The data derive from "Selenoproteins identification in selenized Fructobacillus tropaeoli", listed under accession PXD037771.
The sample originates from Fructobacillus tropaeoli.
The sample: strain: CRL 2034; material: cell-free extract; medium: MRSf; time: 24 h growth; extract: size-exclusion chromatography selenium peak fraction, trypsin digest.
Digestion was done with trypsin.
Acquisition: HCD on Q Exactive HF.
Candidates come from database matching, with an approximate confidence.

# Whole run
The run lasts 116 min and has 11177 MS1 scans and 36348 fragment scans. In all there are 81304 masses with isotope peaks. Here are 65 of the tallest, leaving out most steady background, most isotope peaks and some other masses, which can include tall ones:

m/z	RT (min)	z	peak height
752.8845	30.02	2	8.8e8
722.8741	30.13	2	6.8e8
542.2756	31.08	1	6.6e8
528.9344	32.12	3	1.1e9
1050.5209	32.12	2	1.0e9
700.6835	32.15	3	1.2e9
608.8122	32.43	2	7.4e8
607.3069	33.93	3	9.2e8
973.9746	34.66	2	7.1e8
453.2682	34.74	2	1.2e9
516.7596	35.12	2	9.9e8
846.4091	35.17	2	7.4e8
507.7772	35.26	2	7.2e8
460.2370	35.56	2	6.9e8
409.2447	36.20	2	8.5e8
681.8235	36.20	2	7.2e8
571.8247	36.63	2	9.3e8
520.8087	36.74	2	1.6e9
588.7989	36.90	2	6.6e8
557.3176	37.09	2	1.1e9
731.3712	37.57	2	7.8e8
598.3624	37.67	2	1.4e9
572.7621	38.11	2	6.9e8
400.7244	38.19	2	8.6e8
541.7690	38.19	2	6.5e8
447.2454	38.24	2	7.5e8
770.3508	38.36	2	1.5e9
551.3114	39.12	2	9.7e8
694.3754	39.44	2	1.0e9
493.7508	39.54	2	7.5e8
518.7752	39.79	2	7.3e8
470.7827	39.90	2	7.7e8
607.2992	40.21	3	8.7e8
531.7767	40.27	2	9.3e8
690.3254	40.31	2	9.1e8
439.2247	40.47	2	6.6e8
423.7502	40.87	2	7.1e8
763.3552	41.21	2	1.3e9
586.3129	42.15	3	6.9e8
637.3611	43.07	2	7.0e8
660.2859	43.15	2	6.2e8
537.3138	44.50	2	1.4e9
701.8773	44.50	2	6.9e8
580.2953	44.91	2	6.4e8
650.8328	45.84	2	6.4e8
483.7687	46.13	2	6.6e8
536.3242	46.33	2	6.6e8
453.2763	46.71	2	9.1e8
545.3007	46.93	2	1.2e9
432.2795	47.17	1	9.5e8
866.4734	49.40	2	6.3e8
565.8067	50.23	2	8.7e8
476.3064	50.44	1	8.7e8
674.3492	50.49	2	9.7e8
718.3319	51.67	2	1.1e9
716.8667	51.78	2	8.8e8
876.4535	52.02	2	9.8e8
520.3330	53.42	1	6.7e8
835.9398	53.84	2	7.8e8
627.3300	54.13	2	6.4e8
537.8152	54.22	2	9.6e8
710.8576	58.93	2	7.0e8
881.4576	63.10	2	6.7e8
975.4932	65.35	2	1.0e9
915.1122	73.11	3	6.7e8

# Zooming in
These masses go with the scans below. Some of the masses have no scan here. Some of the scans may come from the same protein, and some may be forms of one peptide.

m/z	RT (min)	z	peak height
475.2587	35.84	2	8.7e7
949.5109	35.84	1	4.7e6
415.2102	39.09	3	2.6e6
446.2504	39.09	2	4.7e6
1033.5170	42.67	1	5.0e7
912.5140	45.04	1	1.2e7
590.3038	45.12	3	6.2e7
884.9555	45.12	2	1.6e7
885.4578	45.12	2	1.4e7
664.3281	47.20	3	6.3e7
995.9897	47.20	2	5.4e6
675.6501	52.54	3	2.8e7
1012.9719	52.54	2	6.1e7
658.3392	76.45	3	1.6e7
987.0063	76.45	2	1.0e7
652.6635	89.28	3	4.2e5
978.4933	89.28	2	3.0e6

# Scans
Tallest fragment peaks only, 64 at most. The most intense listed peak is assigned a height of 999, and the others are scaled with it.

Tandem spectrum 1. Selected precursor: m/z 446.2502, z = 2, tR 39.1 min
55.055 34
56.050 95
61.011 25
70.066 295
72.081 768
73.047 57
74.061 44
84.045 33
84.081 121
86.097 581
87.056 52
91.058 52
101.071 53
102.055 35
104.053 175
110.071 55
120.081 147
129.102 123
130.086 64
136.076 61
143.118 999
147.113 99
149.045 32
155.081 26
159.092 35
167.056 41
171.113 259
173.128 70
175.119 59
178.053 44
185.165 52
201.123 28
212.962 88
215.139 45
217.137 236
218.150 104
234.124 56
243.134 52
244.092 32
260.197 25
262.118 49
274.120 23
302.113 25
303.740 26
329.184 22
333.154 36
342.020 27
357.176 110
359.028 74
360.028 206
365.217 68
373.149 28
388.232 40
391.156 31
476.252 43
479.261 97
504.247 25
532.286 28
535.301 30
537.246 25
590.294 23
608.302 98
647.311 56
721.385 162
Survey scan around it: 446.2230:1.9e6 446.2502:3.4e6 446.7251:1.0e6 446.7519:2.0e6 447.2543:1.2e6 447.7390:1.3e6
Potential peptides: {"AVLENFAK": "secure, 99%"}
Matched peaks: 147.11 y(1); 218.15 y(2); 365.22 y(3); 479.26 y(4); 608.30 y(5); 721.39 y(6); 171.11 b(2); 129.10 y(1)-H2O; 130.09 y(1)-NH3; 201.12 y(2)-NH3; 590.29 y(5)-H2O; 143.12 a(2); 215.14 internal-LE-CO; 234.12 internal-NF-CO; 243.13 internal-LE; 244.09 internal-EN; 262.12 internal-NF; 333.15 internal-NFA; 357.18 internal-LEN; 504.25 internal-LENF; 72.08 immonium V; 84.05 immonium E-H2O; 84.08 immonium K-NH3; 86.10 immonium L/I; 87.06 immonium N; 102.06 immonium E; 120.08 immonium F

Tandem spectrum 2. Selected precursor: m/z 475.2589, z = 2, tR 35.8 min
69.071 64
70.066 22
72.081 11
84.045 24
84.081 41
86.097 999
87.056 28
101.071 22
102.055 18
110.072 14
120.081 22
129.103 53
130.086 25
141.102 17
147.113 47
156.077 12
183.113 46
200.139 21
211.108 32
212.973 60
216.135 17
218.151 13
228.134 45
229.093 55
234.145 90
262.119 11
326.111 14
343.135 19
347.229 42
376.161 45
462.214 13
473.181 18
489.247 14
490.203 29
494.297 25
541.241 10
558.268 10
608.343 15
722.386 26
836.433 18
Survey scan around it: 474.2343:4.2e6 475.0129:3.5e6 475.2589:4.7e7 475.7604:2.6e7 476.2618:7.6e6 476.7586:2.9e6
Potential peptides: {"INNNFLSK": "secure, 99%"}
Matched peaks: 147.11 y(1); 234.15 y(2); 347.23 y(3); 494.30 y(4); 608.34 y(5); 722.39 y(6); 836.43 y(7); 228.13 b(2); 129.10 y(1)-H2O; 130.09 y(1)-NH3; 216.14 y(2)-H2O; 211.11 b(2)-NH3; 200.14 a(2); 229.09 internal-NN; 262.12 internal-NF; 343.14 internal-NNN; 376.16 internal-NNF; 489.25 internal-NNFL; 490.20 internal-NNNF; 84.08 immonium K-NH3; 86.10 immonium L/I; 87.06 immonium N; 120.08 immonium F

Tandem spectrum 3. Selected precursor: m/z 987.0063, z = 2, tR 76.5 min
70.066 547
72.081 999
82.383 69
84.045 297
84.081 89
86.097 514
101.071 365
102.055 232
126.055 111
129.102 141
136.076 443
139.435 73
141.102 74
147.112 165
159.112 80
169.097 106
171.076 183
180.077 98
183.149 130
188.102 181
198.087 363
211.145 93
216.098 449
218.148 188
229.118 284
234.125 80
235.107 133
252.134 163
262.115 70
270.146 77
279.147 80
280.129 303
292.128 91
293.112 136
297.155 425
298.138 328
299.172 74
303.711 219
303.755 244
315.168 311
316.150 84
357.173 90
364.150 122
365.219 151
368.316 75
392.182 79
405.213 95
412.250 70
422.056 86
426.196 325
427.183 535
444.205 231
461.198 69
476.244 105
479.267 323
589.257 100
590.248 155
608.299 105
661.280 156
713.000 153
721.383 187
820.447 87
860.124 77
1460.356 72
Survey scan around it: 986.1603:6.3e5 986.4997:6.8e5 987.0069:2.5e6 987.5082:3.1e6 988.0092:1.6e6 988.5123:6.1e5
Against scan 1, this peptide measures about 1081.51 Da heavier. Recurring here: that scan's y(1), y(2), y(3), y(4), y(5) and y(6).
Potential peptides: {"QSVEYAYLQAVLENFAK": "secure, 99%"}
Matched peaks: 147.11 y(1); 218.15 y(2); 365.22 y(3); 479.27 y(4); 608.30 y(5); 721.38 y(6); 820.45 y(7); 216.10 b(2); 315.17 b(3); 444.21 b(4); 129.10 y(1)-H2O; 198.09 b(2)-H2O; 297.16 b(3)-H2O; 298.14 b(3)-NH3; 426.20 b(4)-H2O; 427.18 b(4)-NH3; 589.26 b(5)-H2O; 590.25 b(5)-NH3; 661.28 b(6)-NH3; 101.07 a(1); 188.10 a(2); 229.12 internal-VE; 235.11 internal-YA; 262.12 internal-NF; 293.11 internal-EY; 299.17 internal-QAV; 316.15 internal-SVE; 357.17 internal-LEN; 364.15 internal-EYA; 392.18 internal-VEY; 405.21 internal-YLQ; 412.25 internal-LQAV; 476.24 internal-AYLQ; 72.08 immonium V; 84.05 immonium E-H2O; 84.08 immonium K-NH3; 86.10 immonium L/I; 102.06 immonium E; 136.08 immonium Y

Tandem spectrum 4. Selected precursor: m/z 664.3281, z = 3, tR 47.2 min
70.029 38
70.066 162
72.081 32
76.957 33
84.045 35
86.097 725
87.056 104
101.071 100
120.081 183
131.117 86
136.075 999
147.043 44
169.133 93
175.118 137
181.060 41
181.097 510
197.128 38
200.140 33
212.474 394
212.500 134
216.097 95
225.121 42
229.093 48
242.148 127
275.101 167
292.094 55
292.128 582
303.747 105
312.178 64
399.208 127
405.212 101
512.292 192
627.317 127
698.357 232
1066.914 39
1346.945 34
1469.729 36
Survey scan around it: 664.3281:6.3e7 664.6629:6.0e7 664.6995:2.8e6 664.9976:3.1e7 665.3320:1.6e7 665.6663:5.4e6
Potential peptides: {"YQLQSQGFNNIADLSHR": "secure, 99%"}
Matched peaks: 175.12 y(1); 312.18 y(2); 399.21 y(3); 512.29 y(4); 627.32 y(5); 698.36 y(6); 292.13 b(2); 405.21 b(3); 275.10 b(2)-NH3; 216.10 internal-QS; 229.09 internal-NN; 242.15 internal-QL; 84.05 immonium Q-NH3; 86.10 immonium L/I; 87.06 immonium N; 101.07 immonium Q; 120.08 immonium F; 136.08 immonium Y

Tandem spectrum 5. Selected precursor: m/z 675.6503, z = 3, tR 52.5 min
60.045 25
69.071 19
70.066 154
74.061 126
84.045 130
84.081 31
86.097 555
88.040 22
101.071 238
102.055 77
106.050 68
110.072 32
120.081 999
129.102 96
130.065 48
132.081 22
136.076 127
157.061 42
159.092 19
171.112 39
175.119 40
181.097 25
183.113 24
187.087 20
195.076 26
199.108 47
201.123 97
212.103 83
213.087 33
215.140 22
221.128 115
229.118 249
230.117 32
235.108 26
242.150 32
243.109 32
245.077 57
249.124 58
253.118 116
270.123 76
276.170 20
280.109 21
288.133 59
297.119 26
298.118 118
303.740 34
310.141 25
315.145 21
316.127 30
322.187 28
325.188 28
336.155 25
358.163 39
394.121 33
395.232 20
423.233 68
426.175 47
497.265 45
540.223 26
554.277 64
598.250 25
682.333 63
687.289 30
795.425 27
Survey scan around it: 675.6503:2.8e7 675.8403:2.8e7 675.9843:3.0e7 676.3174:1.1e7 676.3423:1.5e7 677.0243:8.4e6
Potential peptides: {"EWQNFKPQDQELQTFS": "uncertain, 60%"}
Matched peaks: 106.05 y(1); 253.12 y(2); 316.13 b(2); 88.04 y(1)-H2O; 235.11 y(2)-H2O; 336.16 y(3)-H2O; 298.12 b(2)-H2O; 426.18 b(3)-H2O; 540.22 b(4)-H2O; 687.29 b(5)-H2O; 102.06 a(1); 288.13 a(2); 221.13 internal-TF-CO; 242.15 internal-LQ; 243.11 internal-QN; 249.12 internal-TF; 276.17 internal-FK; 315.15 internal-WQ; 598.25 internal-PQDQE; 60.05 immonium S; 70.07 immonium P; 74.06 immonium T; 84.05 immonium E-H2O; 84.08 immonium K-NH3; 86.10 immonium L/I; 101.07 immonium Q; 120.08 immonium F; 159.09 immonium W
Apparently also in the isolation window: IDEPTLQMTFR (2+, m/z 675.84): 175.12 y(1); 229.12 b(2); 322.19 y(2); 358.16 b(3); 423.23 y(3); 554.28 y(4); 682.33 y(5)

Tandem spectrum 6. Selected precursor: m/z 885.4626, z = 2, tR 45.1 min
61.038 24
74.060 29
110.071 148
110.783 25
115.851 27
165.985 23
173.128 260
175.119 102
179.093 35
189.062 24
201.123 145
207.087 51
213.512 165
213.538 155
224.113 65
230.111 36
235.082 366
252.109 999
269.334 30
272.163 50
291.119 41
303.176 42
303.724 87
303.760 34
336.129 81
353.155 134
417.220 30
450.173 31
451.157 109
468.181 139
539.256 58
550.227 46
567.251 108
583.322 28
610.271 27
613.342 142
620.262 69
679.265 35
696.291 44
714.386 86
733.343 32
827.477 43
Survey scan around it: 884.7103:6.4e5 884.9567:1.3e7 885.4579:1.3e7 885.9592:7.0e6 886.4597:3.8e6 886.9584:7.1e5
Potential peptides: {"NHTDVEFVITPVNQR picked at isotope +1": "probable, 90%"}
Matched peaks: 175.12 y(1); 303.18 y(2); 417.22 y(3); 613.34 y(5); 714.39 y(6); 827.48 y(7); 252.11 b(2); 353.16 b(3); 468.18 b(4); 567.25 b(5); 696.29 b(6); 235.08 b(2)-NH3; 336.13 b(3)-NH3; 450.17 b(4)-H2O; 451.16 b(4)-NH3; 550.23 b(5)-NH3; 679.27 b(6)-NH3; 224.11 a(2); 539.26 a(5); 74.06 immonium T; 110.07 immonium H

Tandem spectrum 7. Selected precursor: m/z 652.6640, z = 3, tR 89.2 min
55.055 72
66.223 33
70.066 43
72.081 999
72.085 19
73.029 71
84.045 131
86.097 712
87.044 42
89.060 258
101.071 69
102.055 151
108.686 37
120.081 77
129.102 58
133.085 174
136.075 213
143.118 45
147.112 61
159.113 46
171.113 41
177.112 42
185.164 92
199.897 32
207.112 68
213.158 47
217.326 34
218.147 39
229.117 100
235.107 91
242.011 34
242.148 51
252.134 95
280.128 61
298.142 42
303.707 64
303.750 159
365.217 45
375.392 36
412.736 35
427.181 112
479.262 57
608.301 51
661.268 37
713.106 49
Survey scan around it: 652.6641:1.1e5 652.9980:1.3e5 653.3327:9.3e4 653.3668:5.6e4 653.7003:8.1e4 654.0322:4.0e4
Compared with scan 3, this peptide measures about 17.03 Da lighter. Shared peaks include scan 3's y(1), y(2), y(3), y(4) and y(5). Moved by the same mass: scan 3's b(3) to 298.14, b(4) to 427.18.
Potential peptides: {"[-17.0265]-QSVEYAYLQAVLENFAK": "probable, 90%"}
Matched peaks: 147.11 y(1); 218.15 y(2); 365.22 y(3); 479.26 y(4); 608.30 y(5); 298.14 b(3); 427.18 b(4); 129.10 y(1)-H2O; 280.13 b(3)-H2O; 84.05 a(1); 143.12 internal-AV-CO; 171.11 internal-AV; 185.16 internal-VL-CO; 207.11 internal-YA-CO; 213.16 internal-VL; 229.12 internal-VE; 235.11 internal-YA; 242.15 internal-LQ; 72.08 immonium V; 86.10 immonium L/I; 101.07 immonium Q; 102.06 immonium E; 120.08 immonium F; 136.08 immonium Y

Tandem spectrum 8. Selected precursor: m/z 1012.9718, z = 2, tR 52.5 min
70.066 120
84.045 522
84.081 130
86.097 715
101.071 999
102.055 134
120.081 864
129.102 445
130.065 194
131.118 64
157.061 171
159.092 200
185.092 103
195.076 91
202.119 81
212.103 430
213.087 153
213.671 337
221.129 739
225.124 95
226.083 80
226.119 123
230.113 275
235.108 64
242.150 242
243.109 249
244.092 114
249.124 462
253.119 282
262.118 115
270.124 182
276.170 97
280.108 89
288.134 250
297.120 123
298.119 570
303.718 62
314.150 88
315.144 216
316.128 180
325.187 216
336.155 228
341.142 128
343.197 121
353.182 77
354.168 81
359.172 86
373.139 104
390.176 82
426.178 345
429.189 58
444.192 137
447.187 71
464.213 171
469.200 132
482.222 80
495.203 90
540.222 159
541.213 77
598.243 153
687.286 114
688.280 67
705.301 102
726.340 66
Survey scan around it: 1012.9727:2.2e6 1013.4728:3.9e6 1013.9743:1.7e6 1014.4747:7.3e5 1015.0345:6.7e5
Potential peptides: {"EWQNFKPQDQELQTFS": "probable, 90%"}
Matched peaks: 253.12 y(2); 354.17 y(3); 482.22 y(4); 316.13 b(2); 444.19 b(3); 705.30 b(5); 235.11 y(2)-H2O; 336.16 y(3)-H2O; 464.21 y(4)-H2O; 298.12 b(2)-H2O; 426.18 b(3)-H2O; 540.22 b(4)-H2O; 541.21 b(4)-NH3; 687.29 b(5)-H2O; 688.28 b(5)-NH3; 102.06 a(1); 288.13 a(2); 325.19 internal-LQT-H2O; 343.20 internal-LQT; 373.14 internal-DQE; 390.18 internal-QNF; 429.19 internal-WQN; 70.07 immonium P; 84.05 immonium E-H2O; 84.08 immonium K-NH3; 86.10 immonium L/I; 101.07 immonium Q; 120.08 immonium F; 159.09 immonium W

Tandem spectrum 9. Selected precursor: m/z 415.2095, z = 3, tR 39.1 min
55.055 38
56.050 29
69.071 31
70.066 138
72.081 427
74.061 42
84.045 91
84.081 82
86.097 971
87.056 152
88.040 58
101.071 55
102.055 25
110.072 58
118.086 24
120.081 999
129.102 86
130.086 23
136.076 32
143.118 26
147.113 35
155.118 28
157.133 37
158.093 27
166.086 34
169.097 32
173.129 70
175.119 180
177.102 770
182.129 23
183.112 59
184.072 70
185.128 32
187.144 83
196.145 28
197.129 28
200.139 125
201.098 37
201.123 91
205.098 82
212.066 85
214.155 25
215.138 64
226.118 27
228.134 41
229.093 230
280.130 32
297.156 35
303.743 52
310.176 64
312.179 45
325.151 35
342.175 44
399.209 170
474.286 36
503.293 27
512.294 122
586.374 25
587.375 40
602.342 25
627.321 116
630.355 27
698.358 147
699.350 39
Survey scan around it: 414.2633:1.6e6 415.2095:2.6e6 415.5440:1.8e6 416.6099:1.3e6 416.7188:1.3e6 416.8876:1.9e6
Relative to scan 4, the neutral mass is about 747.36 Da lighter. Shared peaks include scan 4's y(1), y(2), y(3), y(4), y(5) and y(6).
Potential peptides: {"GFNNIADLSHR": "secure, 99%"}
Matched peaks: 175.12 y(1); 312.18 y(2); 399.21 y(3); 512.29 y(4); 627.32 y(5); 698.36 y(6); 205.10 b(2); 158.09 y(1)-NH3; 177.10 a(2); 157.13 internal-IA-CO; 173.13 internal-LS-CO; 183.11 internal-LS-H2O; 185.13 internal-IA; 200.14 internal-NI-CO; 201.10 internal-NN-CO; 201.12 internal-LS; 228.13 internal-NI; 229.09 internal-NN; 342.18 internal-NNI; 86.10 immonium L/I; 87.06 immonium N; 88.04 immonium D; 110.07 immonium H; 120.08 immonium F

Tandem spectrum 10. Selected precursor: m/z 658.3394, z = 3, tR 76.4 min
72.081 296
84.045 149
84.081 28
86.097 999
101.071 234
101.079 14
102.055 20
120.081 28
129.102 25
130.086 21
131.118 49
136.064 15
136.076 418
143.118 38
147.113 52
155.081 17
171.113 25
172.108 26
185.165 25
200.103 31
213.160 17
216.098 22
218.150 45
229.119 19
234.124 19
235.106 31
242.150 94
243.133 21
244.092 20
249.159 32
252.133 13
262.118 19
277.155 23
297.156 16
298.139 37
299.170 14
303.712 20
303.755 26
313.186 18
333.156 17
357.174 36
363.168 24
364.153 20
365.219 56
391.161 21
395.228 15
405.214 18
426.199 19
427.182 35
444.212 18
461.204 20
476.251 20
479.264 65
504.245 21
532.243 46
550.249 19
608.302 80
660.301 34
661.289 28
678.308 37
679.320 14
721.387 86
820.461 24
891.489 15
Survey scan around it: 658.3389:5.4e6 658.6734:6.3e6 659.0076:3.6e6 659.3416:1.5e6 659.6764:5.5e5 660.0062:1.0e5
The same neutral mass as scan 3, in a different charge state and at about the same time. Shared peaks include that scan's b(4), y(1), y(2), y(3), y(4), y(5), y(6) and y(7).
Potential peptides: {"QSVEYAYLQAVLENFAK": "secure, 99%"}
Matched peaks: 147.11 y(1); 218.15 y(2); 365.22 y(3); 479.26 y(4); 608.30 y(5); 721.39 y(6); 820.46 y(7); 891.49 y(8); 216.10 b(2); 444.21 b(4); 678.31 b(6); 129.10 y(1)-H2O; 130.09 y(1)-NH3; 297.16 b(3)-H2O; 298.14 b(3)-NH3; 426.20 b(4)-H2O; 427.18 b(4)-NH3; 660.30 b(6)-H2O; 661.29 b(6)-NH3; 101.07 a(1); 143.12 internal-AV-CO; 171.11 internal-AV; 172.11 internal-QA-CO; 185.17 internal-VL-CO; 200.10 internal-QA; 213.16 internal-VL; 229.12 internal-VE; 234.12 internal-NF-CO; 235.11 internal-YA; 242.15 internal-LQ; 243.13 internal-LE; 244.09 internal-EN; 249.16 internal-YL-CO; 262.12 internal-NF; 277.16 internal-YL; 299.17 internal-QAV; 313.19 internal-LQA; 333.16 internal-NFA; 357.17 internal-LEN; 364.15 internal-EYA; 391.16 internal-ENF; 405.21 internal-YLQ; 476.25 internal-AYLQ; 504.25 internal-LENF; 72.08 immonium V; 84.05 immonium E-H2O; 84.08 immonium K-NH3; 86.10 immonium L/I; 102.06 immonium E; 120.08 immonium F; 136.08 immonium Y

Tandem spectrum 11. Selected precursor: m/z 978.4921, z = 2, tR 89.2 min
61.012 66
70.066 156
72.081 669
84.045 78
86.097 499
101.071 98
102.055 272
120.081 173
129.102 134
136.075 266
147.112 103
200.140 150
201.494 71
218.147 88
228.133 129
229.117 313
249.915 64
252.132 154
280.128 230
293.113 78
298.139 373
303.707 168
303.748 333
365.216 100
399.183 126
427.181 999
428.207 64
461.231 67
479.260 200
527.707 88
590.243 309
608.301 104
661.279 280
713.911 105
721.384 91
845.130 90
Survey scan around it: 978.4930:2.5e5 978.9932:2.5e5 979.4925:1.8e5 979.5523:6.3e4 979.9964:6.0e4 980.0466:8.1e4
The same neutral mass as scan 7, in a different charge state and at about the same time. The peaks in common include scan 7's b(3), b(4), y(1), y(2), y(3), y(4) and y(5).
Potential peptides: {"[-17.0265]-QSVEYAYLQAVLENFAK": "secure, 99%"}
Matched peaks: 147.11 y(1); 218.15 y(2); 365.22 y(3); 479.26 y(4); 608.30 y(5); 721.38 y(6); 298.14 b(3); 427.18 b(4); 590.24 b(5); 661.28 b(6); 129.10 y(1)-H2O; 200.14 y(2)-H2O; 280.13 b(3)-H2O; 84.05 a(1); 399.18 a(4); 229.12 internal-VE; 293.11 internal-EY; 72.08 immonium V; 86.10 immonium L/I; 101.07 immonium Q; 102.06 immonium E; 120.08 immonium F; 136.08 immonium Y

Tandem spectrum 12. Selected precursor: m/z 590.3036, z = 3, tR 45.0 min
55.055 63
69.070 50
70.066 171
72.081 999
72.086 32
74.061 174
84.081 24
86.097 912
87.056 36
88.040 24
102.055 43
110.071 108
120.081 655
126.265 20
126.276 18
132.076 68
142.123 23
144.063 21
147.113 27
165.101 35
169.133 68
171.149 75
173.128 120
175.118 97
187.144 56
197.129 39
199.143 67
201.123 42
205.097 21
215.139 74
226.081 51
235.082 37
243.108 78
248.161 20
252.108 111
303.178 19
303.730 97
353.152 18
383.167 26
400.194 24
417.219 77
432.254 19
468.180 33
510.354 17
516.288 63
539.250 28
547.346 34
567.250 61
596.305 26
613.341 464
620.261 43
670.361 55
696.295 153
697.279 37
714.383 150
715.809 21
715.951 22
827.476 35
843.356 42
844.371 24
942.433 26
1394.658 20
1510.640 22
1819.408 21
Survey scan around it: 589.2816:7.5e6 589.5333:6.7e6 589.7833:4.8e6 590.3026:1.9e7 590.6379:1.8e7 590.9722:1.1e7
Potential peptides: {"NHTDVEFVITPVNQR": "secure, 99%"}
Matched peaks: 175.12 y(1); 303.18 y(2); 417.22 y(3); 516.29 y(4); 613.34 y(5); 714.38 y(6); 827.48 y(7); 252.11 b(2); 353.15 b(3); 468.18 b(4); 567.25 b(5); 696.30 b(6); 843.36 b(7); 942.43 b(8); 400.19 y(3)-NH3; 596.31 y(5)-NH3; 235.08 b(2)-NH3; 226.08 b(4)-NH3++; 87.06 a(1); 169.13 internal-PV-CO; 187.14 internal-IT-CO; 197.13 internal-PV; 215.14 internal-IT; 243.11 internal-NQ; 70.07 immonium P; 72.08 immonium V; 74.06 immonium T; 86.10 immonium L/I; 88.04 immonium D; 102.06 immonium E; 110.07 immonium H; 120.08 immonium F

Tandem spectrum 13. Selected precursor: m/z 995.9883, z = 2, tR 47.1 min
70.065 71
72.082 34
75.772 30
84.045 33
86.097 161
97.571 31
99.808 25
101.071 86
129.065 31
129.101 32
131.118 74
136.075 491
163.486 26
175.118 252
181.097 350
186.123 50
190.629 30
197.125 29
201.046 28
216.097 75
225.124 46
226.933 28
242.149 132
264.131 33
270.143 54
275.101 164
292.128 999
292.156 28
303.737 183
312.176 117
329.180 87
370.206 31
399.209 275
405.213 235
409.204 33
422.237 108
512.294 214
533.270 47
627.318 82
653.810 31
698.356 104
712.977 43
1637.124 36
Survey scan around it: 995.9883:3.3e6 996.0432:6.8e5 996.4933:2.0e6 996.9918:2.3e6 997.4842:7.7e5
Same neutral mass as scan 4, at another charge and at about the same time. Recurring here: scan 4's b(2), b(3), y(1), y(2), y(3), y(4), y(5) and y(6).
Potential peptides: {"YQLQSQGFNNIADLSHR": "secure, 99%"}
Matched peaks: 175.12 y(1); 312.18 y(2); 399.21 y(3); 512.29 y(4); 627.32 y(5); 698.36 y(6); 292.13 b(2); 405.21 b(3); 533.27 b(4); 275.10 b(2)-NH3; 264.13 a(2); 216.10 internal-QS; 242.15 internal-QL; 329.18 internal-LQS; 370.21 internal-QLQ; 84.05 immonium Q-NH3; 86.10 immonium L/I; 101.07 immonium Q; 136.08 immonium Y

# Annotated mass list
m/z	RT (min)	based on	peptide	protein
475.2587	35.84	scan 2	INNNFLSK	Protein DltD (A0ABN9YRA3)
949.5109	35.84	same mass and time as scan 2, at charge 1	INNNFLSK	Protein DltD (A0ABN9YRA3)
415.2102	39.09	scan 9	GFNNIADLSHR	Protein DltD (A0ABN9YRA3)
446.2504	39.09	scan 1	AVLENFAK	Protein DltD (A0ABN9YRA3)
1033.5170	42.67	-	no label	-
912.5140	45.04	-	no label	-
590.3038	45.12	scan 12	NHTDVEFVITPVNQR	Protein DltD (A0ABN9YRA3)
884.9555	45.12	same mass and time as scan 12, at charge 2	NHTDVEFVITPVNQR	Protein DltD (A0ABN9YRA3)
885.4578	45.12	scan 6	NHTDVEFVITPVNQR picked at isotope +1	Protein DltD (A0ABN9YRA3)
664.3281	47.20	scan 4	YQLQSQGFNNIADLSHR	Protein DltD (A0ABN9YRA3)
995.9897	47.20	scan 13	YQLQSQGFNNIADLSHR	Protein DltD (A0ABN9YRA3)
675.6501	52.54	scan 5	EWQNFKPQDQELQTFS (uncertain)	Protein DltD (A0ABN9YRA3), if the peptide is right
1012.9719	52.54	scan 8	EWQNFKPQDQELQTFS	Protein DltD (A0ABN9YRA3)
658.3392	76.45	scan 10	QSVEYAYLQAVLENFAK	Protein DltD (A0ABN9YRA3)
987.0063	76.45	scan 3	QSVEYAYLQAVLENFAK	Protein DltD (A0ABN9YRA3)
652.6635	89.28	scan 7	[-17.0265]-QSVEYAYLQAVLENFAK	Protein DltD (A0ABN9YRA3)
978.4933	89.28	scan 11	[-17.0265]-QSVEYAYLQAVLENFAK	Protein DltD (A0ABN9YRA3)

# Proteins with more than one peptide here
- Scans 1, 2, 3, 4, 6, 7, 8, 9, 10, 11, 12 and 13: 7 peptides of Protein DltD (R53137_KAKDMLNK_00773, A0ABN9YRA3). These scans cover residues 297-328, 349-365 and 405-428 of its 428 residues. Scan 5 may belong here too.